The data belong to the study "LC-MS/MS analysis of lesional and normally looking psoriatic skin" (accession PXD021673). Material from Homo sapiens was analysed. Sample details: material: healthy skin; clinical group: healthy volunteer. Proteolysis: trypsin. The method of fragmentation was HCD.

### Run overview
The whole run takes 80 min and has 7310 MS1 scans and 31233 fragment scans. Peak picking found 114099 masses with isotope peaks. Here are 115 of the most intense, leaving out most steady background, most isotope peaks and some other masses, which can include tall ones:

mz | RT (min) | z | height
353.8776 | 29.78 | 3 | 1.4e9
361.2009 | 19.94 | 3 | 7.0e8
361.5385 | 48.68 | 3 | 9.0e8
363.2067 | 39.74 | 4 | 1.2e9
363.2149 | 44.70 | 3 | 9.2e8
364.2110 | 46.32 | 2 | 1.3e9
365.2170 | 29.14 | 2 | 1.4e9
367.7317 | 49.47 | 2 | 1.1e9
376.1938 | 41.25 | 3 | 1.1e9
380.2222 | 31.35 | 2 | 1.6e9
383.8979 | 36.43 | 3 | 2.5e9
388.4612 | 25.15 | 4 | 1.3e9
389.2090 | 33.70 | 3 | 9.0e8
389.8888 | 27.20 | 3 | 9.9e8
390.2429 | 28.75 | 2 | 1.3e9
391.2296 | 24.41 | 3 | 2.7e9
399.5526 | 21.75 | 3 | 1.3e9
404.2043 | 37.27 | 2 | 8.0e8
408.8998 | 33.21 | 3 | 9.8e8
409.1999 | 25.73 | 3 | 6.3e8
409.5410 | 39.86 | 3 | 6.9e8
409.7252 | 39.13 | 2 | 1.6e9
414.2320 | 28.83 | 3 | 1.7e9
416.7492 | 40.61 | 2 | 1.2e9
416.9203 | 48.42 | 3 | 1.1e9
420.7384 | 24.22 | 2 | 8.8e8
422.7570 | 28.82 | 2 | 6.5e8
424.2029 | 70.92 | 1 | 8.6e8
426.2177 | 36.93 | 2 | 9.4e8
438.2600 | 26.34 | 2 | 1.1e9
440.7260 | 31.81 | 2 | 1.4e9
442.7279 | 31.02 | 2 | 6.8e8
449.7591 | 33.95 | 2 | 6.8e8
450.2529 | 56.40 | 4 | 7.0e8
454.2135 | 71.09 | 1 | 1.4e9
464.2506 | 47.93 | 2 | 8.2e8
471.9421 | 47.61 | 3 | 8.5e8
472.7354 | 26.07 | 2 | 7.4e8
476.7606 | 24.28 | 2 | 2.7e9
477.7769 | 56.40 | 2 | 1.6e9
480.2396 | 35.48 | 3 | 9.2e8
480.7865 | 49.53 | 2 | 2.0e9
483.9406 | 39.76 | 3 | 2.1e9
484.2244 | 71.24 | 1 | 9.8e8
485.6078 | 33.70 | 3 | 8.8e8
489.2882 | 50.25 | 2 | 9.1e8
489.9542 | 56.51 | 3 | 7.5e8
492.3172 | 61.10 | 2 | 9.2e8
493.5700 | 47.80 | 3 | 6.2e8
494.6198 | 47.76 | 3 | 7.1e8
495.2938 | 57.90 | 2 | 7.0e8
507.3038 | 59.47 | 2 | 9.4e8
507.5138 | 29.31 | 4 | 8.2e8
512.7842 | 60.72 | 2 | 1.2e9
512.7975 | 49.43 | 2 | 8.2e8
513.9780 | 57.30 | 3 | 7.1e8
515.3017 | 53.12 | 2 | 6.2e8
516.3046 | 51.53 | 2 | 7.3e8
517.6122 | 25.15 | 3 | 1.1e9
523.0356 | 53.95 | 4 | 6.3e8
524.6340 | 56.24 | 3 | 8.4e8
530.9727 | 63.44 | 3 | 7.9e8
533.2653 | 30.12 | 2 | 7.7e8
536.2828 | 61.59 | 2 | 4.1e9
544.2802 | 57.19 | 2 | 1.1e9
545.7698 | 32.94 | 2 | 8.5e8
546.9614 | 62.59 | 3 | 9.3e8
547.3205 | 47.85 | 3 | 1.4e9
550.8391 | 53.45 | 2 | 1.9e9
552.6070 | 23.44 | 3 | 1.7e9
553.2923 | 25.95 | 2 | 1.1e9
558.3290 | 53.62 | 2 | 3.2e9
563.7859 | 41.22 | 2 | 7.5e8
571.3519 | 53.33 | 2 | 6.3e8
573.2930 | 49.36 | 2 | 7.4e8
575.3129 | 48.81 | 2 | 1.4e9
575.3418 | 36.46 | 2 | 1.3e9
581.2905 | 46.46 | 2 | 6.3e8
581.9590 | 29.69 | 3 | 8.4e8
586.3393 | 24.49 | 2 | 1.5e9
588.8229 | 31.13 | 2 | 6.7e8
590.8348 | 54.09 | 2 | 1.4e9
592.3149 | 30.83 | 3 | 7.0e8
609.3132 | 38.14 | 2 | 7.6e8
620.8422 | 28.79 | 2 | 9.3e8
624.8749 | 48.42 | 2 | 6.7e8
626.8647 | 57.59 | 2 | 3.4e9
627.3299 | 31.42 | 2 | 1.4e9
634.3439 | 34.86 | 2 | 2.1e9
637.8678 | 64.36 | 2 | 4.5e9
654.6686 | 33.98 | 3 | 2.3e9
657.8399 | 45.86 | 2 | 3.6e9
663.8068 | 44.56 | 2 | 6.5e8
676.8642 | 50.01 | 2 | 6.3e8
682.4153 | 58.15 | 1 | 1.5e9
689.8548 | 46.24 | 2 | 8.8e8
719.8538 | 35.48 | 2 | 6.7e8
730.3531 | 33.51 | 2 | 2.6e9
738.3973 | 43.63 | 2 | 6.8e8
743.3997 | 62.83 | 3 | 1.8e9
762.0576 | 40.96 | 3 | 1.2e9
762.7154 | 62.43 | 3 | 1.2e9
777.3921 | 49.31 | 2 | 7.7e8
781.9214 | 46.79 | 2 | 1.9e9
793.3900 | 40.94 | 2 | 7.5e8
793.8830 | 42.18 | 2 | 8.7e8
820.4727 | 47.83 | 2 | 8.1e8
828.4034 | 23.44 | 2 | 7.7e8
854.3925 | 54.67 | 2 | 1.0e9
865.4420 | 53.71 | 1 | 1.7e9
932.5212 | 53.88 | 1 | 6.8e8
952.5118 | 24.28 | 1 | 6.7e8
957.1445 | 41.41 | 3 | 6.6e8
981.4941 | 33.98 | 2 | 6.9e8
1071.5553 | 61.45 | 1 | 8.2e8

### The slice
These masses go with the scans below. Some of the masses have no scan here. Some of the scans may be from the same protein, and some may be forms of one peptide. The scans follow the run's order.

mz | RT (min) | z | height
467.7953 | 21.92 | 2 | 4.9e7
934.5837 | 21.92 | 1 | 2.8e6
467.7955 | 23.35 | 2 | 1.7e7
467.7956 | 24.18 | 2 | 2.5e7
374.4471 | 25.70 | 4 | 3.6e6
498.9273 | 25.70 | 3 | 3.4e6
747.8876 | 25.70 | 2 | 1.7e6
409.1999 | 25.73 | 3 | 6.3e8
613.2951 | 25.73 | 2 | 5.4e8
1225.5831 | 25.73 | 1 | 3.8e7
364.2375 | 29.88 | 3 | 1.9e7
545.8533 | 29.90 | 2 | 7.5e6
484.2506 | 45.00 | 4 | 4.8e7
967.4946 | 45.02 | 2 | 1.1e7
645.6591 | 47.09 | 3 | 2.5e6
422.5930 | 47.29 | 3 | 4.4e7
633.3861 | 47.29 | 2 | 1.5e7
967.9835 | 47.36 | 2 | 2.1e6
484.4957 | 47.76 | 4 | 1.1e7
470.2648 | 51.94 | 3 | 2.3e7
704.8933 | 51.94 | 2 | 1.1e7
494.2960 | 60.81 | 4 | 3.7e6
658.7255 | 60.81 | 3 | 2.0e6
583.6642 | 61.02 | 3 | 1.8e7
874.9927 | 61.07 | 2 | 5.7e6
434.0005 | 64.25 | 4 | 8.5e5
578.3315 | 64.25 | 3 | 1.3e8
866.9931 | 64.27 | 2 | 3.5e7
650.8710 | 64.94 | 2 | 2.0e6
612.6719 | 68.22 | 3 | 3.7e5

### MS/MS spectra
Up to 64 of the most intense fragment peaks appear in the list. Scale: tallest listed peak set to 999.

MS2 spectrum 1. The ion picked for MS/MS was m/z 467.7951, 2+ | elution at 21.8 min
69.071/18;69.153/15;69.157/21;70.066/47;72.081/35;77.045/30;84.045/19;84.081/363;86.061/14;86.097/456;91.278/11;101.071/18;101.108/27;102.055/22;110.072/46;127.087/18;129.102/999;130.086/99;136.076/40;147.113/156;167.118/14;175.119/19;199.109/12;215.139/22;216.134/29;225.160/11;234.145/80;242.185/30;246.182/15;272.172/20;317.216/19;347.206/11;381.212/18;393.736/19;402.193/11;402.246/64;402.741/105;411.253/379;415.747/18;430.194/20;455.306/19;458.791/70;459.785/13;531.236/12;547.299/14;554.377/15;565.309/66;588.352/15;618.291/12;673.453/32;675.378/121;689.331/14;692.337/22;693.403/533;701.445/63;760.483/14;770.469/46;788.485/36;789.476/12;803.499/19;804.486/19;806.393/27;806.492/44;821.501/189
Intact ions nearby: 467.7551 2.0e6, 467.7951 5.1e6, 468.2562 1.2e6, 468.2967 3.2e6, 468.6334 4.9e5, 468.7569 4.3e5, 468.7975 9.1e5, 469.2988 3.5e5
Best hit: IKGRVFSK (99%)
Protein: Lumican (LUM, P51884)
Peak identities:
| m/z | ion |
|---|---|
| 147.113 | y1 |
| 234.145 | y2 |
| 381.212 | y3 |
| 693.403 | y6 |
| 347.206 | y6++ |
| 821.501 | y7 |
| 411.253 | y7++ |
| 242.185 | b2 |
| 455.306 | b4 |
| 554.377 | b5 |
| 701.445 | b6 |
| 788.485 | b7 |
| 129.102 | y1-H2O |
| 130.086 | y1-NH3 |
| 216.134 | y2-H2O |
| 402.246 | y7-H2O++ |
| 402.741 | y7-NH3++ |
| 225.160 | b2-NH3 |
| 770.469 | b7-H2O |
| 673.453 | a6 |
| 760.483 | a7 |
| 458.791 | p-H2O++ |
| 72.081 | imm(V) |
| 84.081 | imm(K-NH3) |
| 86.097 | imm(L/I) |
| 101.108 | imm(K) |

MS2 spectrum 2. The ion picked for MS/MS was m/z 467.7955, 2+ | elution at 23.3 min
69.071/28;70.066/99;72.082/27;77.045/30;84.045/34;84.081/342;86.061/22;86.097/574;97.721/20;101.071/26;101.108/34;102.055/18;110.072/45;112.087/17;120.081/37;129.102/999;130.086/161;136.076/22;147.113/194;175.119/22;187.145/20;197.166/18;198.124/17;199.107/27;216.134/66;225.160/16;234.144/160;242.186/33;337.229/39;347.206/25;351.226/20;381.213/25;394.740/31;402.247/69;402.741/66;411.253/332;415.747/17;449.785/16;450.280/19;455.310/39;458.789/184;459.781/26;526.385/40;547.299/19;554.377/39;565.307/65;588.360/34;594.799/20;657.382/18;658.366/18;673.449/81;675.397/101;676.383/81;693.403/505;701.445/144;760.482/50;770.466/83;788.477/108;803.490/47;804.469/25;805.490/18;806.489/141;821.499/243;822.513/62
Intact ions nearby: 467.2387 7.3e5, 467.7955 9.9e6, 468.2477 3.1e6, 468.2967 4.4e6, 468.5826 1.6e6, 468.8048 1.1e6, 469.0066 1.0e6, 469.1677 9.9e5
The same precursor as scan 1, but 2 min later. Recurring here: scan 1's b7, y1, y2, y3, y6, y6++, y7 and y7++.
Best hit: IKGRVFSK (99%)
Protein: Lumican (LUM, P51884)
Peak identities:
| m/z | ion |
|---|---|
| 147.113 | y1 |
| 234.144 | y2 |
| 381.213 | y3 |
| 693.403 | y6 |
| 347.206 | y6++ |
| 821.499 | y7 |
| 411.253 | y7++ |
| 242.186 | b2 |
| 455.310 | b4 |
| 554.377 | b5 |
| 701.445 | b6 |
| 351.226 | b6++ |
| 788.477 | b7 |
| 394.740 | b7++ |
| 129.102 | y1-H2O |
| 130.086 | y1-NH3 |
| 216.134 | y2-H2O |
| 675.397 | y6-H2O |
| 676.383 | y6-NH3 |
| 803.490 | y7-H2O |
| 804.469 | y7-NH3 |
| 402.247 | y7-H2O++ |
| 402.741 | y7-NH3++ |
| 225.160 | b2-NH3 |
| 770.466 | b7-H2O |
| 526.385 | a5 |
| 673.449 | a6 |
| 760.482 | a7 |
| 458.789 | p-H2O++ |
| 72.082 | imm(V) |
| 84.081 | imm(K-NH3) |
| 86.097 | imm(L/I) |
| 101.108 | imm(K) |
| 112.087 | imm(R-NH3) |
| 120.081 | imm(F) |

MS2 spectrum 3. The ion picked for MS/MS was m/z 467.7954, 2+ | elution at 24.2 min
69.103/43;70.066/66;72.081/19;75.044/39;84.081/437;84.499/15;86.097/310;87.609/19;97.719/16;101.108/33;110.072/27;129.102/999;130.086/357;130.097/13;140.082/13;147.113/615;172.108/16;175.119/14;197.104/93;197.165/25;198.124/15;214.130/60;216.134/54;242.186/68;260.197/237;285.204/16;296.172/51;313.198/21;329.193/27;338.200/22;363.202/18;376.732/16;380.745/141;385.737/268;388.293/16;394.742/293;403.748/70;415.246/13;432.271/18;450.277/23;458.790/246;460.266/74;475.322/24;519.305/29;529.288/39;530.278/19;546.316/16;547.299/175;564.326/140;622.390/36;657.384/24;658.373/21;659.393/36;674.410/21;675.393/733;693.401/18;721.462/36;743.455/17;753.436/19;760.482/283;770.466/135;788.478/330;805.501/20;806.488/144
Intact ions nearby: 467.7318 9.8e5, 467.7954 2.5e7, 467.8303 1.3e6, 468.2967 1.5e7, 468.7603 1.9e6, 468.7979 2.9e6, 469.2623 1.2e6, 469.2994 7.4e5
Best hit: GRVFSKLK (99%)
Protein: Lumican (LUM, P51884)
Peak identities:
| m/z | ion |
|---|---|
| 147.113 | y1 |
| 260.197 | y2 |
| 388.293 | y3 |
| 475.322 | y4 |
| 622.390 | y5 |
| 721.462 | y6 |
| 214.130 | b2 |
| 313.198 | b3 |
| 460.266 | b4 |
| 547.299 | b5 |
| 675.393 | b6 |
| 338.200 | b6++ |
| 788.478 | b7 |
| 394.742 | b7++ |
| 129.102 | y1-H2O |
| 130.086 | y1-NH3 |
| 242.186 | y2-H2O |
| 197.104 | b2-NH3 |
| 296.172 | b3-NH3 |
| 529.288 | b5-H2O |
| 657.384 | b6-H2O |
| 658.373 | b6-NH3 |
| 329.193 | b6-H2O++ |
| 770.466 | b7-H2O |
| 385.737 | b7-H2O++ |
| 285.204 | a3 |
| 432.271 | a4 |
| 519.305 | a5 |
| 760.482 | a7 |
| 458.790 | p-H2O++ |
| 198.124 | internal-SK-H2O |
| 216.134 | internal-SK |
| 363.202 | internal-FSK |
| 72.081 | imm(V) |
| 84.081 | imm(K-NH3) |
| 86.097 | imm(L/I) |
| 101.108 | imm(K) |

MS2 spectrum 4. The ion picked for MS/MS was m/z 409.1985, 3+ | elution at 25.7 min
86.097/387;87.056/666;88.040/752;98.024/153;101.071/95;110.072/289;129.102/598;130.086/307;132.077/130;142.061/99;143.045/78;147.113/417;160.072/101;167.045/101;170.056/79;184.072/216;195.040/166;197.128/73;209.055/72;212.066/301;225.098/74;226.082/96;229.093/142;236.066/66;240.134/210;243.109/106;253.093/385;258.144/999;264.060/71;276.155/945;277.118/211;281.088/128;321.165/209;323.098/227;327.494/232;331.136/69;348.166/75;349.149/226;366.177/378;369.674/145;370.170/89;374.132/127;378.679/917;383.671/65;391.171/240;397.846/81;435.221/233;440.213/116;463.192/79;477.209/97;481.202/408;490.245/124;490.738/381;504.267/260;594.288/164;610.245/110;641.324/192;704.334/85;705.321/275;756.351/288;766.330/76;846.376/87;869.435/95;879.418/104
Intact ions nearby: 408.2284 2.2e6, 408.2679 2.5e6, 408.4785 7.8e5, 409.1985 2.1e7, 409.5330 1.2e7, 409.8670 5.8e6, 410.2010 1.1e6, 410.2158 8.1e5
Best hit: NNQIDHIDEK (99%)
Protein: Lumican (LUM, P51884)
Peak identities:
| m/z | ion |
|---|---|
| 147.113 | y1 |
| 276.155 | y2 |
| 504.267 | y4 |
| 641.324 | y5 |
| 321.165 | y5++ |
| 756.351 | y6 |
| 378.679 | y6++ |
| 869.435 | y7 |
| 435.221 | y7++ |
| 229.093 | b2 |
| 129.102 | y1-H2O |
| 130.086 | y1-NH3 |
| 258.144 | y2-H2O |
| 369.674 | y6-H2O++ |
| 490.245 | y8-H2O++ |
| 490.738 | y8-NH3++ |
| 212.066 | b2-NH3 |
| 87.056 | a1 |
| 225.098 | internal-DH-CO |
| 243.109 | internal-NQ |
| 253.093 | internal-DH |
| 366.177 | internal-IDH |
| 481.202 | internal-DHID |
| 86.097 | imm(L/I) |
| 88.040 | imm(D) |
| 101.071 | imm(Q) |
| 110.072 | imm(H) |

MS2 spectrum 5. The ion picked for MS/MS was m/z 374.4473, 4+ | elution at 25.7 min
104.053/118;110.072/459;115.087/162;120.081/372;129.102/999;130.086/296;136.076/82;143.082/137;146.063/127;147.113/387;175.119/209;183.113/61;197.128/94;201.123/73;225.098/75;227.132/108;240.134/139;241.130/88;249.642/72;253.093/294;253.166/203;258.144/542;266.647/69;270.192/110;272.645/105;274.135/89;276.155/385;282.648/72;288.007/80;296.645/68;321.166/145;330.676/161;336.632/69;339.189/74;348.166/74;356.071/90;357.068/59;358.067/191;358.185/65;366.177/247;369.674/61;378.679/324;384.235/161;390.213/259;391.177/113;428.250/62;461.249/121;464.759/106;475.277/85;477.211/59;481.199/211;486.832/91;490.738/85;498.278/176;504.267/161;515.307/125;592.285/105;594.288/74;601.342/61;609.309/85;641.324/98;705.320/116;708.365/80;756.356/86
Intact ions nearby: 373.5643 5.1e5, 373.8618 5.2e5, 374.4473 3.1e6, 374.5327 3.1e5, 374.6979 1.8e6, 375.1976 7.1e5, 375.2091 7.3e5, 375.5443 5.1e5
Against scan 4, this peptide measures about 269.19 Da heavier. The peaks in common include scan 4's y1, y2, y4, y5, y5++, y6 and y6++. Moved by the same mass: scan 4's b2 to 498.278 (b4 here).
Best hit: LRNNQIDHIDEK (99%)
Protein: Lumican (LUM, P51884)
Peak identities:
| m/z | ion |
|---|---|
| 147.113 | y1 |
| 276.155 | y2 |
| 504.267 | y4 |
| 641.324 | y5 |
| 321.166 | y5++ |
| 756.356 | y6 |
| 378.679 | y6++ |
| 270.192 | b2 |
| 384.235 | b3 |
| 498.278 | b4 |
| 249.642 | b4++ |
| 129.102 | y1-H2O |
| 130.086 | y1-NH3 |
| 258.144 | y2-H2O |
| 369.674 | y6-H2O++ |
| 490.738 | y8-NH3++ |
| 253.166 | b2-NH3 |
| 241.130 | b4-NH3++ |
| 609.309 | b5-NH3 |
| 366.177 | internal-IDH |
| 110.072 | imm(H) |

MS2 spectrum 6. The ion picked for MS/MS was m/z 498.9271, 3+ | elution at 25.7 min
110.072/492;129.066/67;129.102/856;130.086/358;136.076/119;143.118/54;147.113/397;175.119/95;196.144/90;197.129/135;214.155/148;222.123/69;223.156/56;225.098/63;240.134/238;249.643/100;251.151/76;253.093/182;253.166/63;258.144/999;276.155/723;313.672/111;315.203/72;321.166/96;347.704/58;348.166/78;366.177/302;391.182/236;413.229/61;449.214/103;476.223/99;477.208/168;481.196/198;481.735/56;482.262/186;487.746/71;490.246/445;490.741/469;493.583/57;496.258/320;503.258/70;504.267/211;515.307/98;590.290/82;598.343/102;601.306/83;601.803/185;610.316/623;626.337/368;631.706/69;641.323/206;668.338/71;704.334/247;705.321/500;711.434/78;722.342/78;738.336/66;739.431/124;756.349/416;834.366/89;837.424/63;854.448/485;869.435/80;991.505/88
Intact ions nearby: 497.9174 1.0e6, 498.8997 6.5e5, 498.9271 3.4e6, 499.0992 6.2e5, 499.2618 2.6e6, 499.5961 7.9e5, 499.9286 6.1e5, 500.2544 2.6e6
The same neutral mass as scan 5, in a different charge state and at about the same time. Shared peaks include scan 5's b4++, y1, y2, y4, y5, y5++ and y6.
Best hit: LRNNQIDHIDEK (99%)
Protein: Lumican (LUM, P51884)
Peak identities:
| m/z | ion |
|---|---|
| 147.113 | y1 |
| 276.155 | y2 |
| 391.182 | y3 |
| 504.267 | y4 |
| 641.323 | y5 |
| 321.166 | y5++ |
| 756.349 | y6 |
| 869.435 | y7 |
| 249.643 | b4++ |
| 626.337 | b5 |
| 313.672 | b5++ |
| 854.448 | b7 |
| 991.505 | b8 |
| 496.258 | b8++ |
| 610.316 | b10++ |
| 129.102 | y1-H2O |
| 130.086 | y1-NH3 |
| 258.144 | y2-H2O |
| 738.336 | y6-H2O |
| 490.246 | y8-H2O++ |
| 490.741 | y8-NH3++ |
| 253.166 | b2-NH3 |
| 837.424 | b7-NH3 |
| 487.746 | b8-NH3++ |
| 601.306 | b10-H2O++ |
| 601.803 | b10-NH3++ |
| 598.343 | a5 |
| 223.156 | internal-HI-CO |
| 225.098 | internal-DH-CO |
| 251.151 | internal-HI |
| 253.093 | internal-DH |
| 366.177 | internal-IDH |
| 110.072 | imm(H) |

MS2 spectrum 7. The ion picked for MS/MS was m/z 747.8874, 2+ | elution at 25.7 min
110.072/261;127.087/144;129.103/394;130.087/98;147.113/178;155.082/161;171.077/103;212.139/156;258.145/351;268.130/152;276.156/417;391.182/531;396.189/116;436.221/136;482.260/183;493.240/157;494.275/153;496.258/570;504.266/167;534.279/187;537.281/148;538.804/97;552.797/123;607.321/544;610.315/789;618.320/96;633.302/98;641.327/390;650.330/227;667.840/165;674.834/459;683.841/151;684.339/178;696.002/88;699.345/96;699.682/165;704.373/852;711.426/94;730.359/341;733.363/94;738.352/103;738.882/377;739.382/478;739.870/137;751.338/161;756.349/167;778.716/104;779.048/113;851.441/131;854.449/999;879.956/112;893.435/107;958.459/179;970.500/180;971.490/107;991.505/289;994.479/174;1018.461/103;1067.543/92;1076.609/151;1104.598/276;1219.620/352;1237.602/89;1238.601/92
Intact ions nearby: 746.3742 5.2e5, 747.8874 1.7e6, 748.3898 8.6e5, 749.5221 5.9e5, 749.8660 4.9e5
Same neutral mass as scan 5, in a different charge state and at about the same time. Shared peaks include that scan's y1, y2, y4, y5 and y6.
Best hit: LRNNQIDHIDEK (99%)
Protein: Lumican (LUM, P51884)
Peak identities:
| m/z | ion |
|---|---|
| 147.113 | y1 |
| 276.156 | y2 |
| 391.182 | y3 |
| 504.266 | y4 |
| 641.327 | y5 |
| 756.349 | y6 |
| 854.449 | b7 |
| 991.505 | b8 |
| 496.258 | b8++ |
| 1104.598 | b9 |
| 552.797 | b9++ |
| 1219.620 | b10 |
| 610.315 | b10++ |
| 674.834 | b11++ |
| 129.103 | y1-H2O |
| 130.087 | y1-NH3 |
| 258.145 | y2-H2O |
| 738.352 | y6-H2O |
| 738.882 | p-H2O++ |
| 739.382 | p-NH3++ |
| 110.072 | imm(H) |

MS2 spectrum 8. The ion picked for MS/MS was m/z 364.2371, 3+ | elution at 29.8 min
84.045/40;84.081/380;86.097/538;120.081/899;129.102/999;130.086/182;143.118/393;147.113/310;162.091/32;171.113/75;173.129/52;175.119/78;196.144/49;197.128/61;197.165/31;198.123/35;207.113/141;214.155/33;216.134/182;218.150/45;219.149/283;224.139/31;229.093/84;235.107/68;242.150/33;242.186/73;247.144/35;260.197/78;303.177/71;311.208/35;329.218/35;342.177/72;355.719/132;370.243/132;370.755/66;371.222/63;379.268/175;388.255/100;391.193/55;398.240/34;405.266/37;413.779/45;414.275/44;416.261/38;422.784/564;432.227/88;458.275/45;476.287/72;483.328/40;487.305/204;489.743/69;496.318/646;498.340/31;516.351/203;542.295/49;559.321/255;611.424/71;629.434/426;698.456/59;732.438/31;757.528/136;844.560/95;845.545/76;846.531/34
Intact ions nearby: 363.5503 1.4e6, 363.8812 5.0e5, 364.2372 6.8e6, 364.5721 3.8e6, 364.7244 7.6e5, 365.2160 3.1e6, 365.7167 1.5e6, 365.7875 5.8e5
Best hit: VFSKLKQLK (99%)
Protein: Lumican (LUM, P51884)
Peak identities:
| m/z | ion |
|---|---|
| 147.113 | y1 |
| 260.197 | y2 |
| 388.255 | y3 |
| 516.351 | y4 |
| 629.434 | y5 |
| 757.528 | y6 |
| 379.268 | y6++ |
| 844.560 | y7 |
| 422.784 | y7++ |
| 496.318 | y8++ |
| 247.144 | b2 |
| 416.261 | b7++ |
| 129.102 | y1-H2O |
| 130.086 | y1-NH3 |
| 242.186 | y2-H2O |
| 370.243 | y3-H2O |
| 498.340 | y4-H2O |
| 370.755 | y6-NH3++ |
| 413.779 | y7-H2O++ |
| 414.275 | y7-NH3++ |
| 219.149 | a2 |
| 198.123 | internal-SK-H2O |
| 207.113 | internal-FS-CO |
| 214.155 | internal-QL-CO |
| 216.134 | internal-SK |
| 235.107 | internal-FS |
| 242.150 | internal-QL |
| 311.208 | internal-SKL-H2O |
| 329.218 | internal-SKL |
| 476.287 | internal-FSKL |
| 483.328 | internal-LKQL |
| 84.045 | imm(Q-NH3) |
| 84.081 | imm(K-NH3) |
| 86.097 | imm(L/I) |
| 120.081 | imm(F) |

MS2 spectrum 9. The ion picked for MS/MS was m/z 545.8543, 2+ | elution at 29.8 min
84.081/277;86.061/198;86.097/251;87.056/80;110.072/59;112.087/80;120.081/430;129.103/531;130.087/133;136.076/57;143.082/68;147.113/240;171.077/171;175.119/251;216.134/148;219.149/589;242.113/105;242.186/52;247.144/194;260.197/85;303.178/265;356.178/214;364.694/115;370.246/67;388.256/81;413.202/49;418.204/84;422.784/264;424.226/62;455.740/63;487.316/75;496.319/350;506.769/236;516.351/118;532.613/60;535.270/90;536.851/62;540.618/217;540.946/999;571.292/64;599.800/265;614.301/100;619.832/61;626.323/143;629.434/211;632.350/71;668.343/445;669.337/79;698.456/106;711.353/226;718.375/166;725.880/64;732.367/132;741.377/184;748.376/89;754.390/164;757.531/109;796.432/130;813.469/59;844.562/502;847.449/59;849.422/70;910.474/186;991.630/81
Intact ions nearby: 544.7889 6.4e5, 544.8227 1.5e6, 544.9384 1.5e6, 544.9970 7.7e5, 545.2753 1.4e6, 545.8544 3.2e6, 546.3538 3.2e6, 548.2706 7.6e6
Same neutral mass as scan 8, in a different charge state and at about the same time. Recurring here: that scan's y2, y3, y4, y5, y6, y7, y7++ and y8++.
Best hit: VFSKLKQLK (99%)
Protein: Lumican (LUM, P51884)
Peak identities:
| m/z | ion |
|---|---|
| 147.113 | y1 |
| 260.197 | y2 |
| 388.256 | y3 |
| 516.351 | y4 |
| 629.434 | y5 |
| 757.531 | y6 |
| 844.562 | y7 |
| 422.784 | y7++ |
| 991.630 | y8 |
| 496.319 | y8++ |
| 247.144 | b2 |
| 129.103 | y1-H2O |
| 130.087 | y1-NH3 |
| 242.186 | y2-H2O |
| 370.246 | y3-H2O |
| 487.316 | y8-H2O++ |
| 219.149 | a2 |
| 536.851 | p-H2O++ |
| 84.081 | imm(K-NH3) |
| 86.097 | imm(L/I) |
| 120.081 | imm(F) |

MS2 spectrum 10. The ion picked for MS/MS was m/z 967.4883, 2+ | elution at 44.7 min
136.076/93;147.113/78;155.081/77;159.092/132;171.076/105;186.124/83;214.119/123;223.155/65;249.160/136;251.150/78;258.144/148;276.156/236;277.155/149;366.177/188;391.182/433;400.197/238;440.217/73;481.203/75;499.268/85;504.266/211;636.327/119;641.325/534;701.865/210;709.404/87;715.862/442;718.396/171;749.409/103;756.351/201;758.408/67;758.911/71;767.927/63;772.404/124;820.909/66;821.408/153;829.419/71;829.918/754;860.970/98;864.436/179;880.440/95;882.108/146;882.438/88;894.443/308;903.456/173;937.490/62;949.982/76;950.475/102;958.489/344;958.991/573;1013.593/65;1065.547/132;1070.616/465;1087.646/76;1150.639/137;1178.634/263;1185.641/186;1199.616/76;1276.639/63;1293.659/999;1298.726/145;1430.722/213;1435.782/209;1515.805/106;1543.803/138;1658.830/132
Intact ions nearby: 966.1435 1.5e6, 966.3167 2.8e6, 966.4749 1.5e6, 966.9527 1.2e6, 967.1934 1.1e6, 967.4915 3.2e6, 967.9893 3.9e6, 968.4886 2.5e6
Relative to scan 7, this peptide measures about 439.20 Da heavier. The peaks in common include that scan's y1, y2, y3, y4, y5 and y6. Shifted by that mass, divided by the ion's charge: that scan's b7 to 1293.659 (b10 here), b8 to 1430.722 (b11 here), b8++ to 715.862 (b11++ here), b9 to 1543.803 (b12 here), b9++ to 772.404 (b12++ here).
Best hit: YLYLRNNQIDHIDEK (99%)
Protein: Lumican (LUM, P51884)
Peak identities:
| m/z | ion |
|---|---|
| 147.113 | y1 |
| 276.156 | y2 |
| 391.182 | y3 |
| 504.266 | y4 |
| 641.325 | y5 |
| 756.351 | y6 |
| 829.419 | y13++ |
| 277.155 | b2 |
| 440.217 | b3 |
| 709.404 | b5 |
| 937.490 | b7 |
| 1065.547 | b8 |
| 1178.634 | b9 |
| 1293.659 | b10 |
| 1430.722 | b11 |
| 715.862 | b11++ |
| 1543.803 | b12 |
| 772.404 | b12++ |
| 1658.830 | b13 |
| 829.918 | b13++ |
| 894.443 | b14++ |
| 258.144 | y2-H2O |
| 1276.639 | b10-NH3 |
| 820.909 | b13-H2O++ |
| 821.408 | b13-NH3++ |
| 249.160 | a2 |
| 1150.639 | a9 |
| 1515.805 | a12 |
| 958.489 | p-H2O++ |
| 223.155 | internal-HI-CO |
| 251.150 | internal-HI |
| 366.177 | internal-IDH |
| 481.203 | internal-DHID |
| 136.076 | imm(Y) |
| 958.991 | p-H2O++ iso1 |

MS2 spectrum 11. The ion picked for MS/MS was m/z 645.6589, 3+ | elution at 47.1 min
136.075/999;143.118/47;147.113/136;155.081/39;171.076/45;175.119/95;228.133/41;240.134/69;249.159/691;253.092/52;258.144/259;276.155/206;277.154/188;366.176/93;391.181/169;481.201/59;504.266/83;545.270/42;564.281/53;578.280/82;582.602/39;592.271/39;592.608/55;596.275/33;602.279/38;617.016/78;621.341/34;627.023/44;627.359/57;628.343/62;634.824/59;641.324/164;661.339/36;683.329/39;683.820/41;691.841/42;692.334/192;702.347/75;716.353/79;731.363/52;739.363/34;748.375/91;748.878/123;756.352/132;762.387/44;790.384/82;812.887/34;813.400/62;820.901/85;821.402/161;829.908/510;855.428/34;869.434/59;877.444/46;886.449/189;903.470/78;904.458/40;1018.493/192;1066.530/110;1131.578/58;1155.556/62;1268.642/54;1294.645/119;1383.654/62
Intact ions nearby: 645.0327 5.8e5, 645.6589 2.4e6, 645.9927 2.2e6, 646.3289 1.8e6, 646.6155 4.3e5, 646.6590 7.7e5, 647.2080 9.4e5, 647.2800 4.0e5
Best hit: YLYLRN[Deamidated]NQIDHIDEK (50%); or YLYLRNNQ[Deamidated]IDHIDEK (25%); or YLYLRNN[Deamidated]QIDHIDEK (20%)
The site of the modification is ambiguous.
Protein: Lumican (LUM, P51884)
Peak identities for the first candidate:
| m/z | ion |
|---|---|
| 147.113 | y1 |
| 276.155 | y2 |
| 391.181 | y3 |
| 504.266 | y4 |
| 641.324 | y5 |
| 756.352 | y6 |
| 869.434 | y7 |
| 691.841 | y11++ |
| 748.375 | y12++ |
| 829.908 | y13++ |
| 886.449 | y14++ |
| 277.154 | b2 |
| 1066.530 | b8 |
| 1294.645 | b10 |
| 716.353 | b11++ |
| 258.144 | y2-H2O |
| 820.901 | y13-H2O++ |
| 877.444 | y14-H2O++ |
| 821.402 | b13-H2O++ |
| 249.159 | a2 |
| 253.092 | internal-DH |
| 366.176 | internal-IDH |
| 481.201 | internal-DHID |
| 136.075 | imm(Y) |
| 748.878 | y12++ iso1 |

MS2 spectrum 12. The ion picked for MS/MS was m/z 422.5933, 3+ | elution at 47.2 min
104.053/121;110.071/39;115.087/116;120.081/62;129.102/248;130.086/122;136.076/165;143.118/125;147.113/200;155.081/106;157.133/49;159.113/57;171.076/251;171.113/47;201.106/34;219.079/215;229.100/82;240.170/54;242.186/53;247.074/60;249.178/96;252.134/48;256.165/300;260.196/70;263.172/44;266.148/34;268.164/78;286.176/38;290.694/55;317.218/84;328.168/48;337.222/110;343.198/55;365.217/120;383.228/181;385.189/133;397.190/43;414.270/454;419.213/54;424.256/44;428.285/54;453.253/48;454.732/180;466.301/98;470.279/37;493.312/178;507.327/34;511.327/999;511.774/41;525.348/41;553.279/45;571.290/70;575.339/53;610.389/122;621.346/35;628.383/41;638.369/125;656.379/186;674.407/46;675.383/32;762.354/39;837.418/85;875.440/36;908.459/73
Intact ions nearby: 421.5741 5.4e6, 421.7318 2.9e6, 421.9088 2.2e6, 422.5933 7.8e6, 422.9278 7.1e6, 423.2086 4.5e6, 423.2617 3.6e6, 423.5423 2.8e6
Best hit: LKSVPMVPPGIK (99%)
Protein: Lumican (LUM, P51884)
Peak identities:
| m/z | ion |
|---|---|
| 147.113 | y1 |
| 260.196 | y2 |
| 317.218 | y3 |
| 159.113 | y3++ |
| 414.270 | y4 |
| 511.327 | y5 |
| 256.165 | y5++ |
| 610.389 | y6 |
| 242.186 | b2 |
| 428.285 | b4 |
| 263.172 | b5++ |
| 656.379 | b6 |
| 129.102 | y1-H2O |
| 130.086 | y1-NH3 |
| 507.327 | b5-H2O |
| 638.369 | b6-H2O |
| 628.383 | a6 |
| 143.118 | internal-GI-CO |
| 155.081 | internal-PG |
| 171.113 | internal-GI |
| 201.106 | internal-PM-CO |
| 229.100 | internal-PM |
| 252.134 | internal-PPG |
| 268.164 | internal-PGI |
| 328.168 | internal-VPM |
| 365.217 | internal-PPGI |
| 104.053 | imm(M) |

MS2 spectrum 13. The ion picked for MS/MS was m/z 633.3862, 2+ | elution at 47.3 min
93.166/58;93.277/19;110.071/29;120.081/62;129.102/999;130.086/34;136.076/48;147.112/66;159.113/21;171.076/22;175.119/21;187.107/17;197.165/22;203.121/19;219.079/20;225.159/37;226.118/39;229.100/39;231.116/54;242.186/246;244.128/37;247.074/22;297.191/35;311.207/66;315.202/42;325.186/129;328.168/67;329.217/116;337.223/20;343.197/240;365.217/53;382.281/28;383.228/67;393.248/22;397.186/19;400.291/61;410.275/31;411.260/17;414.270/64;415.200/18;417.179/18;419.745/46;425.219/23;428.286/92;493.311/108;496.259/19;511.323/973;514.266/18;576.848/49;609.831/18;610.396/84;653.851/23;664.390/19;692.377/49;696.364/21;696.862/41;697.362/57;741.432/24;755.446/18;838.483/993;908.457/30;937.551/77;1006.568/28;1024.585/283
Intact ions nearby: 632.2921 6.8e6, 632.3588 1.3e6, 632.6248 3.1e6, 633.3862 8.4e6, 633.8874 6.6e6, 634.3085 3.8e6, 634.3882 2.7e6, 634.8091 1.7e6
The same neutral mass as scan 12, at another charge and at about the same time. Recurring here: scan 12's b2, b4, y1, y4, y5 and y6.
Best hit: LKSVPMVPPGIK (99%)
Protein: Lumican (LUM, P51884)
Peak identities:
| m/z | ion |
|---|---|
| 147.112 | y1 |
| 414.270 | y4 |
| 511.323 | y5 |
| 610.396 | y6 |
| 741.432 | y7 |
| 838.483 | y8 |
| 419.745 | y8++ |
| 937.551 | y9 |
| 1024.585 | y10 |
| 576.848 | y11++ |
| 242.186 | b2 |
| 329.217 | b3 |
| 428.286 | b4 |
| 755.446 | b7 |
| 1006.568 | b10 |
| 129.102 | y1-H2O |
| 130.086 | y1-NH3 |
| 225.159 | b2-NH3 |
| 311.207 | b3-H2O |
| 410.275 | b4-H2O |
| 411.260 | b4-NH3 |
| 400.291 | a4 |
| 159.113 | internal-SV-CO |
| 187.107 | internal-SV |
| 203.121 | internal-MV-CO |
| 229.100 | internal-PM |
| 231.116 | internal-MV |
| 297.191 | internal-KSV-H2O |
| 315.202 | internal-KSV |
| 328.168 | internal-VPM |
| 365.217 | internal-PPGI |
| 415.200 | internal-SVPM |
| 425.219 | internal-PMVP |

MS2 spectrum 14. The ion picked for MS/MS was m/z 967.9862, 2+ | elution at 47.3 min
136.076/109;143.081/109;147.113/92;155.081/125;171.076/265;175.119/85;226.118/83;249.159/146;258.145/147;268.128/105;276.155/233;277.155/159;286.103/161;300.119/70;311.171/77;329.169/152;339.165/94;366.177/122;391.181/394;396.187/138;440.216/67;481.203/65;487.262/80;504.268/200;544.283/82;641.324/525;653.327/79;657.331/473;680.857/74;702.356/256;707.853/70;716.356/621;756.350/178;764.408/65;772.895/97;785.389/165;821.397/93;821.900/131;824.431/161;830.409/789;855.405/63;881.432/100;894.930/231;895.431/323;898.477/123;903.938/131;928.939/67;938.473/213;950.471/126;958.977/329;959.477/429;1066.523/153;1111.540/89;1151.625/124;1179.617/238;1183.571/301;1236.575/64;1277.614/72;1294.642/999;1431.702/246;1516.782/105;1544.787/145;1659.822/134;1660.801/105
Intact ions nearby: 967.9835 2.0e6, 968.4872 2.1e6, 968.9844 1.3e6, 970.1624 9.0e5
Compared with scan 10, the neutral mass is about 1.00 Da heavier. Recurring here: scan 10's b2, b3, y1, y2, y3, y4, y5 and y6. Moved by the same mass: that scan's b7 to 938.473, b8 to 1066.523, b9 to 1179.617, b10 to 1294.642, b11 to 1431.702.
Best hit: YLYLRN[Deamidated]NQIDHIDEK (98%)
Protein: Lumican (LUM, P51884)
Peak identities:
| m/z | ion |
|---|---|
| 147.113 | y1 |
| 276.155 | y2 |
| 391.181 | y3 |
| 504.268 | y4 |
| 641.324 | y5 |
| 756.350 | y6 |
| 1111.540 | y9 |
| 277.155 | b2 |
| 440.216 | b3 |
| 824.431 | b6 |
| 938.473 | b7 |
| 1066.523 | b8 |
| 1179.617 | b9 |
| 1294.642 | b10 |
| 1431.702 | b11 |
| 716.356 | b11++ |
| 1544.787 | b12 |
| 772.895 | b12++ |
| 1659.822 | b13 |
| 830.409 | b13++ |
| 894.930 | b14++ |
| 258.145 | y2-H2O |
| 1277.614 | b10-NH3 |
| 821.397 | b13-H2O++ |
| 821.900 | b13-NH3++ |
| 249.159 | a2 |
| 1151.625 | a9 |
| 1516.782 | a12 |
| 958.977 | p-H2O++ |
| 959.477 | p-NH3++ |
| 366.177 | internal-IDH |
| 481.203 | internal-DHID |
| 136.076 | imm(Y) |
| 895.431 | b14++ iso1 |

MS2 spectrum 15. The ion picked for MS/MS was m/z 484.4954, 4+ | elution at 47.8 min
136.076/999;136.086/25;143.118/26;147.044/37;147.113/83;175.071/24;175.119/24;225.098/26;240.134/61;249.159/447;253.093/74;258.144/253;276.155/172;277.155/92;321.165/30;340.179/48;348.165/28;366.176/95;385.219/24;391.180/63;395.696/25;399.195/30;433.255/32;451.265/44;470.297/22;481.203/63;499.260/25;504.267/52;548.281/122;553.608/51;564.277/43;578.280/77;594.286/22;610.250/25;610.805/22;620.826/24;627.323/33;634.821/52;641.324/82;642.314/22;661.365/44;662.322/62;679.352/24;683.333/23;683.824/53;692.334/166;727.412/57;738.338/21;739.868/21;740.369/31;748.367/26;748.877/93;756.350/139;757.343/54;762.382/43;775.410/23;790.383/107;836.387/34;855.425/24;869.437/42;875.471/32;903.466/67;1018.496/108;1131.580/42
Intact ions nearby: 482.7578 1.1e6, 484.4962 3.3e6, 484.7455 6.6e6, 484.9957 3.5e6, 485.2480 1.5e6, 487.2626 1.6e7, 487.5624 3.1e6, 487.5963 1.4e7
Best hit: YLYLRNN[Deamidated]QIDHIDEK (40%); or YLYLRN[Deamidated]NQIDHIDEK (40%); or YLYLRNNQ[Deamidated]IDHIDEK (10%); or YLYLR[Deamidated]NNQIDHIDEK (5%)
The site of the modification is ambiguous.
Protein: Lumican (LUM, P51884)
Peak identities for the first candidate:
| m/z | ion |
|---|---|
| 147.113 | y1 |
| 276.155 | y2 |
| 391.180 | y3 |
| 504.267 | y4 |
| 641.324 | y5 |
| 321.165 | y5++ |
| 756.350 | y6 |
| 869.437 | y7 |
| 553.608 | y13+++ |
| 277.155 | b2 |
| 258.144 | y2-H2O |
| 738.338 | y6-H2O |
| 739.868 | y12-NH3++ |
| 249.159 | a2 |
| 225.098 | internal-DH-CO |
| 253.093 | internal-DH |
| 366.176 | internal-IDH |
| 433.255 | internal-YLR |
| 481.203 | internal-DHID |
| 499.260 | internal-LRNN[Deamidated] |
| 136.076 | imm(Y) |
| 740.369 | y12-NH3++ iso1 |

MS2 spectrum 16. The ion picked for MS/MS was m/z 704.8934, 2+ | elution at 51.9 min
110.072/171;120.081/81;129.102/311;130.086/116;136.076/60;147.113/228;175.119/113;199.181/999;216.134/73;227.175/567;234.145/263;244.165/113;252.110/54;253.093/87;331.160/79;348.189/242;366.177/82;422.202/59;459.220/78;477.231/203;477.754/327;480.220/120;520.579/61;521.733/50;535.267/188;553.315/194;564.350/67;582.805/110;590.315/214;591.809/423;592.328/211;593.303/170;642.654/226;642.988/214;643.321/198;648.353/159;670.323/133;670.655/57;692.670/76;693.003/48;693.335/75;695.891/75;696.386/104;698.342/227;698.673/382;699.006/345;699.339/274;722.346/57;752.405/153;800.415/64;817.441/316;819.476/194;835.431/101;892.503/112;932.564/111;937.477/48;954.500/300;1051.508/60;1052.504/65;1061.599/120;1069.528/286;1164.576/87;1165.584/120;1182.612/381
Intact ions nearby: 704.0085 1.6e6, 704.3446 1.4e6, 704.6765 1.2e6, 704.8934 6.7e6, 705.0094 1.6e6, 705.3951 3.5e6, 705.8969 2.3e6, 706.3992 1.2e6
Best hit: LILDHNLLENSK (99%)
Protein: Lumican (LUM, P51884)
Peak identities:
| m/z | ion |
|---|---|
| 147.113 | y1 |
| 234.145 | y2 |
| 348.189 | y3 |
| 477.231 | y4 |
| 590.315 | y5 |
| 817.441 | y7 |
| 954.500 | y8 |
| 477.754 | y8++ |
| 1069.528 | y9 |
| 535.267 | y9++ |
| 1182.612 | y10 |
| 591.809 | y10++ |
| 648.353 | y11++ |
| 227.175 | b2 |
| 819.476 | b7 |
| 932.564 | b8 |
| 1061.599 | b9 |
| 129.102 | y1-H2O |
| 130.086 | y1-NH3 |
| 216.134 | y2-H2O |
| 331.160 | y3-NH3 |
| 459.220 | y4-H2O |
| 800.415 | y7-NH3 |
| 937.477 | y8-NH3 |
| 1051.508 | y9-H2O |
| 1052.504 | y9-NH3 |
| 1165.584 | y10-NH3 |
| 582.805 | y10-H2O++ |
| 199.181 | a2 |
| 695.891 | p-H2O++ |
| 696.386 | p-NH3++ |
| 252.110 | internal-HN |
| 253.093 | internal-DH |
| 366.177 | internal-LDH |
| 480.220 | internal-LDHN |
| 110.072 | imm(H) |

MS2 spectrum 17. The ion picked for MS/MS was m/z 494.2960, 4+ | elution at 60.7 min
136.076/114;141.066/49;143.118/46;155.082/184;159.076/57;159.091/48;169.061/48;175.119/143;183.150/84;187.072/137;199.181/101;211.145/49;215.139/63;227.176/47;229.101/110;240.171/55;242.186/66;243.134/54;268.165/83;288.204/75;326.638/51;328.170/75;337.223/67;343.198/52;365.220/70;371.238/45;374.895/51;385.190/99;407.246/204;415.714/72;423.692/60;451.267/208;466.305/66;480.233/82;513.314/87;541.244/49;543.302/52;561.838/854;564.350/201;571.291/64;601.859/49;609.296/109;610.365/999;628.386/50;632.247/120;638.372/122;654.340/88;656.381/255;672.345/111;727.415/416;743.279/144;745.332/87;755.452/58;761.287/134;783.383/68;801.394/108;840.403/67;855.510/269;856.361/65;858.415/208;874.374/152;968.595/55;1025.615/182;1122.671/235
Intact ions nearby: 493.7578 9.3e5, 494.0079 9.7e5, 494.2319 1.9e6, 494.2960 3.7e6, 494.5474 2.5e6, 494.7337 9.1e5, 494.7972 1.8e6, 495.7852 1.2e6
Compared with scan 12, this peptide measures about 708.40 Da heavier. Recurring here: that scan's b2 and b6. Shifted by that mass, divided by the ion's charge: that scan's y1 to 855.510 (y6 here), y2 to 968.595 (y7 here), y3 to 1025.615 (y8 here), y3++ to 513.314 (y8++ here), y4 to 1122.671 (y9 here).
Best hit: LKSVPMVPPGIKYLYLR (99%)
Protein: Lumican (LUM, P51884)
Peak identities:
| m/z | ion |
|---|---|
| 175.119 | y1 |
| 288.204 | y2 |
| 451.267 | y3 |
| 564.350 | y4 |
| 727.415 | y5 |
| 855.510 | y6 |
| 968.595 | y7 |
| 1025.615 | y8 |
| 513.314 | y8++ |
| 1122.671 | y9 |
| 561.838 | y9++ |
| 374.895 | y9+++ |
| 610.365 | y10++ |
| 407.246 | y10+++ |
| 242.186 | b2 |
| 656.381 | b6 |
| 755.452 | b7 |
| 638.372 | b6-H2O |
| 628.386 | a6 |
| 155.082 | internal-PG |
| 229.101 | internal-PM |
| 268.165 | internal-PGI |
| 328.170 | internal-VPM |
| 365.220 | internal-PPGI |
| 136.076 | imm(Y) |

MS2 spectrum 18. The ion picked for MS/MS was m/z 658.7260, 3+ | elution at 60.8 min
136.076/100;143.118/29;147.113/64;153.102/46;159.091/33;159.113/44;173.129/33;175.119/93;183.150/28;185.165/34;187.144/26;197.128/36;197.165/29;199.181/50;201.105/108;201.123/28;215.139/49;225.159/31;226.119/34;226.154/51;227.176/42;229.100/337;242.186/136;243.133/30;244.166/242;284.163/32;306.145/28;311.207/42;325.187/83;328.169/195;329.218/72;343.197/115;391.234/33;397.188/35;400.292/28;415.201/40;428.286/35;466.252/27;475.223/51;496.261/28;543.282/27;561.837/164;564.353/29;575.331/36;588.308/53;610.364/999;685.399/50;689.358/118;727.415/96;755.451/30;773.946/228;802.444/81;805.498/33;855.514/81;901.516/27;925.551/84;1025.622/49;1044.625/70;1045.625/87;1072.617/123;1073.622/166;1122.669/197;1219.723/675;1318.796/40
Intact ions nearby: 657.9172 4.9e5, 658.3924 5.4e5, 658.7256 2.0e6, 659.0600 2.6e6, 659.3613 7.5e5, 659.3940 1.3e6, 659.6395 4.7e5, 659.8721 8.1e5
The same neutral mass as scan 17, at another charge and at about the same time. The peaks in common include scan 17's y1, y4, y5, y6, y8, y9, y9++ and y10++.
Best hit: LKSVPMVPPGIKYLYLR (99%)
Protein: Lumican (LUM, P51884)
Peak identities:
| m/z | ion |
|---|---|
| 175.119 | y1 |
| 564.353 | y4 |
| 727.415 | y5 |
| 855.514 | y6 |
| 1025.622 | y8 |
| 1122.669 | y9 |
| 561.837 | y9++ |
| 1219.723 | y10 |
| 610.364 | y10++ |
| 1318.796 | y11 |
| 773.946 | y13++ |
| 242.186 | b2 |
| 329.218 | b3 |
| 428.286 | b4 |
| 755.451 | b7 |
| 225.159 | b2-NH3 |
| 311.207 | b3-H2O |
| 400.292 | a4 |
| 197.128 | internal-VP |
| 201.105 | internal-PM-CO |
| 229.100 | internal-PM |
| 284.163 | internal-SVP |
| 328.169 | internal-VPM |
| 415.201 | internal-SVPM |
| 136.076 | imm(Y) |

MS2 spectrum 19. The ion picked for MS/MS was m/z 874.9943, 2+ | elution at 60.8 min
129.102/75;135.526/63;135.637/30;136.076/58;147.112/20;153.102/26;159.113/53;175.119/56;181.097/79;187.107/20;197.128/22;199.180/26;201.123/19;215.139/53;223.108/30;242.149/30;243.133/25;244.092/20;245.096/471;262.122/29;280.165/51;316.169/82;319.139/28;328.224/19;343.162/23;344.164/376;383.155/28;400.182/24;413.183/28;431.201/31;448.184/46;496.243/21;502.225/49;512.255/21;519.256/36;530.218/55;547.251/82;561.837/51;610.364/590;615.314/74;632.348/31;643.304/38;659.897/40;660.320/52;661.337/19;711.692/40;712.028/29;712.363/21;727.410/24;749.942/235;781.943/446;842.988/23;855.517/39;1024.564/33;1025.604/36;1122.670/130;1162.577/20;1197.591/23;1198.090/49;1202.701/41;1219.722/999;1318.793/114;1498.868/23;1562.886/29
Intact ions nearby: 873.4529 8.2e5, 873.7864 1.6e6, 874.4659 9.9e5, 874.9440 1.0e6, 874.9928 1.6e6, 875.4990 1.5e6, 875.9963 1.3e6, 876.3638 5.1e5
Against scan 17, the neutral mass is about 225.18 Da lighter. The peaks in common include scan 17's y1, y5, y6, y8, y9, y9++ and y10++. Shifted by that mass: scan 17's b6 to 431.201 (b4 here).
Best hit: SVPM[Oxidation]VPPGIKYLYLR (99%)
Protein: Lumican (LUM, P51884)
Peak identities:
| m/z | ion |
|---|---|
| 175.119 | y1 |
| 727.410 | y5 |
| 855.517 | y6 |
| 1025.604 | y8 |
| 1122.670 | y9 |
| 561.837 | y9++ |
| 1219.722 | y10 |
| 610.364 | y10++ |
| 1318.793 | y11 |
| 659.897 | y11++ |
| 1562.886 | y13 |
| 781.943 | y13++ |
| 187.107 | b2 |
| 431.201 | b4 |
| 1202.701 | y10-NH3 |
| 749.942 | y13-CH4SO++ |
| 413.183 | b4-H2O |
| 512.255 | b5-H2O |
| 159.113 | a2 |
| 842.988 | p-CH4SO++ |
| 197.128 | internal-VP |
| 245.096 | internal-PM[Oxidation] |
| 344.164 | internal-VPM[Oxidation] |
| 136.076 | imm(Y) |

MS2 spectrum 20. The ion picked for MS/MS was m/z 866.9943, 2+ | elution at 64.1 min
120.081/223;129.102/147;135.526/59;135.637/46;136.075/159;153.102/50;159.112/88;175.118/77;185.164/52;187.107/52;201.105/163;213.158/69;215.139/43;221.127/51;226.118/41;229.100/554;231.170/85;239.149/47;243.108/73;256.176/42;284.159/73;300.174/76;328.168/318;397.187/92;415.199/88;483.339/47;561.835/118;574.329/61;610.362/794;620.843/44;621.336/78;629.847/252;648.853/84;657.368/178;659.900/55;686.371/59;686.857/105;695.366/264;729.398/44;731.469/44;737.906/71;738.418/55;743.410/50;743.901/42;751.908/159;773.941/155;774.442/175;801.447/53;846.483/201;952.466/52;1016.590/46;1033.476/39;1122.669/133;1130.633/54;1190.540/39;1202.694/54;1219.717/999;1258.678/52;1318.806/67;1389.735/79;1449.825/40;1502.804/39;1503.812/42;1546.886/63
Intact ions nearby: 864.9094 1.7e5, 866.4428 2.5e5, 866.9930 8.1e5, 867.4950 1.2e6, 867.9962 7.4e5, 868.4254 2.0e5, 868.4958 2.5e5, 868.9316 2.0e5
Compared with scan 19, this peptide measures about 16.00 Da lighter. Shared peaks include scan 19's b2, y1, y9, y9++, y10, y10++ and y11++. Moved by the same mass, divided by the ion's charge: scan 19's b4 to 415.199, y13 to 1546.886, y13++ to 773.941.
Best hit: SVPMVPPGIKYLYLR (90%)
Protein: Lumican (LUM, P51884)
Peak identities:
| m/z | ion |
|---|---|
| 175.118 | y1 |
| 1122.669 | y9 |
| 561.835 | y9++ |
| 1219.717 | y10 |
| 610.362 | y10++ |
| 659.900 | y11++ |
| 1449.825 | y12 |
| 1546.886 | y13 |
| 773.941 | y13++ |
| 187.107 | b2 |
| 284.159 | b3 |
| 415.199 | b4 |
| 1202.694 | y10-NH3 |
| 397.187 | b4-H2O |
| 159.112 | a2 |
| 201.105 | internal-PM-CO |
| 229.100 | internal-PM |
| 328.168 | internal-VPM |
| 136.075 | imm(Y) |
| 774.442 | y13++ iso1 |

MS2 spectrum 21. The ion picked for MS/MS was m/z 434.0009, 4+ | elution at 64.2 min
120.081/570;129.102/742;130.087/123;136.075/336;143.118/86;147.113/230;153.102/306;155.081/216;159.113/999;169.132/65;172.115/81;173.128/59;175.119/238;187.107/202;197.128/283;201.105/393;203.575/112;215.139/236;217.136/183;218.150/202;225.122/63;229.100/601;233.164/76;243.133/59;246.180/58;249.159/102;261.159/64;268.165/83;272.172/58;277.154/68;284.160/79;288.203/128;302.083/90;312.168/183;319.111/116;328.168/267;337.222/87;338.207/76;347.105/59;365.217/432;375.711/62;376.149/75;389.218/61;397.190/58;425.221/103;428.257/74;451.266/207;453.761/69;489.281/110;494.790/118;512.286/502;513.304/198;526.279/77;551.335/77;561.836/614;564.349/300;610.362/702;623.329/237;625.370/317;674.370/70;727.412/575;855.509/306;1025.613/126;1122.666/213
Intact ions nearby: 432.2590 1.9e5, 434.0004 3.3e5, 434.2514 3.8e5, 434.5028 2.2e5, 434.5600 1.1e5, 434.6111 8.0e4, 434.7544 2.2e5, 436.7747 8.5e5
Same neutral mass as scan 20, at another charge and at about the same time. The peaks in common include that scan's b2, b3, y1, y9, y9++ and y10++.
Best hit: SVPMVPPGIKYLYLR (99%)
Protein: Lumican (LUM, P51884)
Peak identities:
| m/z | ion |
|---|---|
| 175.119 | y1 |
| 288.203 | y2 |
| 451.266 | y3 |
| 564.349 | y4 |
| 727.412 | y5 |
| 855.509 | y6 |
| 428.257 | y6++ |
| 1025.613 | y8 |
| 1122.666 | y9 |
| 561.836 | y9++ |
| 610.362 | y10++ |
| 187.107 | b2 |
| 284.160 | b3 |
| 397.190 | b4-H2O |
| 494.790 | b10-H2O++ |
| 159.113 | a2 |
| 155.081 | internal-PG |
| 169.132 | internal-VP-CO |
| 197.128 | internal-VP |
| 201.105 | internal-PM-CO |
| 229.100 | internal-PM |
| 249.159 | internal-YL-CO |
| 268.165 | internal-PGI |
| 277.154 | internal-YL |
| 328.168 | internal-VPM |
| 365.217 | internal-PPGI |
| 425.221 | internal-PMVP |
| 136.075 | imm(Y) |

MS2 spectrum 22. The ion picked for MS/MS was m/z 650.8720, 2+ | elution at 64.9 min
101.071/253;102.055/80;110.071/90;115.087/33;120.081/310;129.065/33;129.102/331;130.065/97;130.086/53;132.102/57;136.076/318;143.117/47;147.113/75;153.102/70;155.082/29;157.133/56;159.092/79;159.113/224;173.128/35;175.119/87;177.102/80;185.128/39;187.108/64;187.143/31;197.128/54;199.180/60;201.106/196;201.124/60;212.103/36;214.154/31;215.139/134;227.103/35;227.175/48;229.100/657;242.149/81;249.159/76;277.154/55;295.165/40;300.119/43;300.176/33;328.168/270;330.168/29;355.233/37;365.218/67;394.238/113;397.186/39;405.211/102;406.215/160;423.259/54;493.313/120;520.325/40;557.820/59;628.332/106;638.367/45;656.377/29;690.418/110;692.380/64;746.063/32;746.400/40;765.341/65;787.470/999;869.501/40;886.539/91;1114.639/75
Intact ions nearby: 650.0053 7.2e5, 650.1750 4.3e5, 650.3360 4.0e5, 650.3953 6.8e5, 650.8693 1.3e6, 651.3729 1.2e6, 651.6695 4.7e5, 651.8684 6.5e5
Compared with scan 20, this peptide measures about 432.24 Da lighter. Recurring here: that scan's b2. Moved by the same mass, divided by the ion's charge: that scan's y9 to 690.418 (y6 here), y10 to 787.470 (y7 here), y10++ to 394.238 (y7++ here), y13 to 1114.639 (y10 here), y13++ to 557.820 (y10++ here).
Best hit: SVPMVPPGIKYL (99%)
Protein: Lumican (LUM, P51884)
Peak identities:
| m/z | ion |
|---|---|
| 132.102 | y1 |
| 295.165 | y2 |
| 423.259 | y3 |
| 690.418 | y6 |
| 787.470 | y7 |
| 394.238 | y7++ |
| 886.539 | y8 |
| 1114.639 | y10 |
| 557.820 | y10++ |
| 187.108 | b2 |
| 277.154 | y2-H2O |
| 397.186 | b4-H2O |
| 159.113 | a2 |
| 328.168 | internal-VPM |
| 365.218 | internal-PPGI |
| 493.313 | internal-PPGIK |
| 656.377 | internal-PPGIKY |
| 136.076 | imm(Y) |

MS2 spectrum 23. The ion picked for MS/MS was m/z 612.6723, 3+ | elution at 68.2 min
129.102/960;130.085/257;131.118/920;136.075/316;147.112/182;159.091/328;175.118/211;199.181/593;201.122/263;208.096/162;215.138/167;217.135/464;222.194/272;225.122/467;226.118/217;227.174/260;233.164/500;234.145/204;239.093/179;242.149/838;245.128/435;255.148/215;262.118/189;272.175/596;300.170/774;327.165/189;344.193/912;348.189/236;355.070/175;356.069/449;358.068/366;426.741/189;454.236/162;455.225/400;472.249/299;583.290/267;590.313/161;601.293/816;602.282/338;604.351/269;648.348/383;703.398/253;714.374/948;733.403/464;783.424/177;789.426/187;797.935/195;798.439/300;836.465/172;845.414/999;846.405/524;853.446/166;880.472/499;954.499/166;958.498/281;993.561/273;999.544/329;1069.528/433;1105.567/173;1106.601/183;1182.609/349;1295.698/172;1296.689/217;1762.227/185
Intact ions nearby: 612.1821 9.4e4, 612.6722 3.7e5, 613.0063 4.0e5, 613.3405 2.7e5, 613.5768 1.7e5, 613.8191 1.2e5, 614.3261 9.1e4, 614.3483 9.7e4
Relative to scan 16, this peptide measures about 427.22 Da heavier. Recurring here: that scan's y1, y2, y3, y5, y8, y9, y10 and y11++.
Best hit: LQWLILDHNLLENSK (99%)
Protein: Lumican (LUM, P51884)
Peak identities:
| m/z | ion |
|---|---|
| 147.112 | y1 |
| 234.145 | y2 |
| 348.189 | y3 |
| 590.313 | y5 |
| 703.398 | y6 |
| 954.499 | y8 |
| 1069.528 | y9 |
| 1182.609 | y10 |
| 1295.698 | y11 |
| 648.348 | y11++ |
| 797.935 | y13++ |
| 242.149 | b2 |
| 129.102 | y1-H2O |
| 130.085 | y1-NH3 |
| 583.290 | y10-NH3++ |
| 789.426 | y13-NH3++ |
| 853.446 | y14-NH3++ |
| 225.122 | b2-NH3 |
| 159.091 | imm(W) |
| 798.439 | y13++ iso1 |

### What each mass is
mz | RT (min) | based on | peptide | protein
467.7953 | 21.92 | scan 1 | IKGRVFSK | LUM
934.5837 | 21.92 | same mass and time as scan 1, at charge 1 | IKGRVFSK | LUM
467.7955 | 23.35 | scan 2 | IKGRVFSK | LUM
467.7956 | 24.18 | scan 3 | GRVFSKLK | LUM
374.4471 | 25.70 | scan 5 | LRNNQIDHIDEK | LUM
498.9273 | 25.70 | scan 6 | LRNNQIDHIDEK | LUM
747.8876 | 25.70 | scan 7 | LRNNQIDHIDEK | LUM
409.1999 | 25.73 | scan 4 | NNQIDHIDEK | LUM
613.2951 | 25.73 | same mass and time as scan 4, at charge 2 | NNQIDHIDEK | LUM
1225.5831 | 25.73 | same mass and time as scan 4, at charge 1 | NNQIDHIDEK | LUM
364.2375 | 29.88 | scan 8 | VFSKLKQLK | LUM
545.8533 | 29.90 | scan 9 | VFSKLKQLK | LUM
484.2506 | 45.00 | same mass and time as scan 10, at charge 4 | YLYLRNNQIDHIDEK | LUM
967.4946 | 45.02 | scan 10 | YLYLRNNQIDHIDEK | LUM
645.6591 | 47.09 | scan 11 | YLYLRN[Deamidated]NQIDHIDEK (site uncertain) | LUM
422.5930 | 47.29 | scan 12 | LKSVPMVPPGIK | LUM
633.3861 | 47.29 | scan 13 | LKSVPMVPPGIK | LUM
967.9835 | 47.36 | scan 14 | YLYLRN[Deamidated]NQIDHIDEK | LUM
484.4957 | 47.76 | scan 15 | YLYLRNN[Deamidated]QIDHIDEK (site uncertain) | LUM
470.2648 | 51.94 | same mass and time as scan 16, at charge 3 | LILDHNLLENSK | LUM
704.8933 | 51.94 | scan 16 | LILDHNLLENSK | LUM
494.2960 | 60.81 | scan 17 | LKSVPMVPPGIKYLYLR | LUM
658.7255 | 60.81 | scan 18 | LKSVPMVPPGIKYLYLR | LUM
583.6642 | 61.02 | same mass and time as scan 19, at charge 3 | SVPM[Oxidation]VPPGIKYLYLR | LUM
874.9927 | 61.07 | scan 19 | SVPM[Oxidation]VPPGIKYLYLR | LUM
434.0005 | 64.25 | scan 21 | SVPMVPPGIKYLYLR | LUM
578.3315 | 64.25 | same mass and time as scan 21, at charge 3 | SVPMVPPGIKYLYLR | LUM
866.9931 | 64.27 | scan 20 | SVPMVPPGIKYLYLR | LUM
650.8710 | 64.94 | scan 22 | SVPMVPPGIKYL | LUM
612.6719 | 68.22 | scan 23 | LQWLILDHNLLENSK | LUM

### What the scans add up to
- Scans 1, 2, 3, 4, 5, 6, 7, 8, 9, 10, 11, 12, 13, 14, 15, 16, 17, 18, 19, 20, 21, 22 and 23: 12 peptides of Lumican (LUM, P51884). These scans cover residues 58-84 and 92-119 of its 338 residues.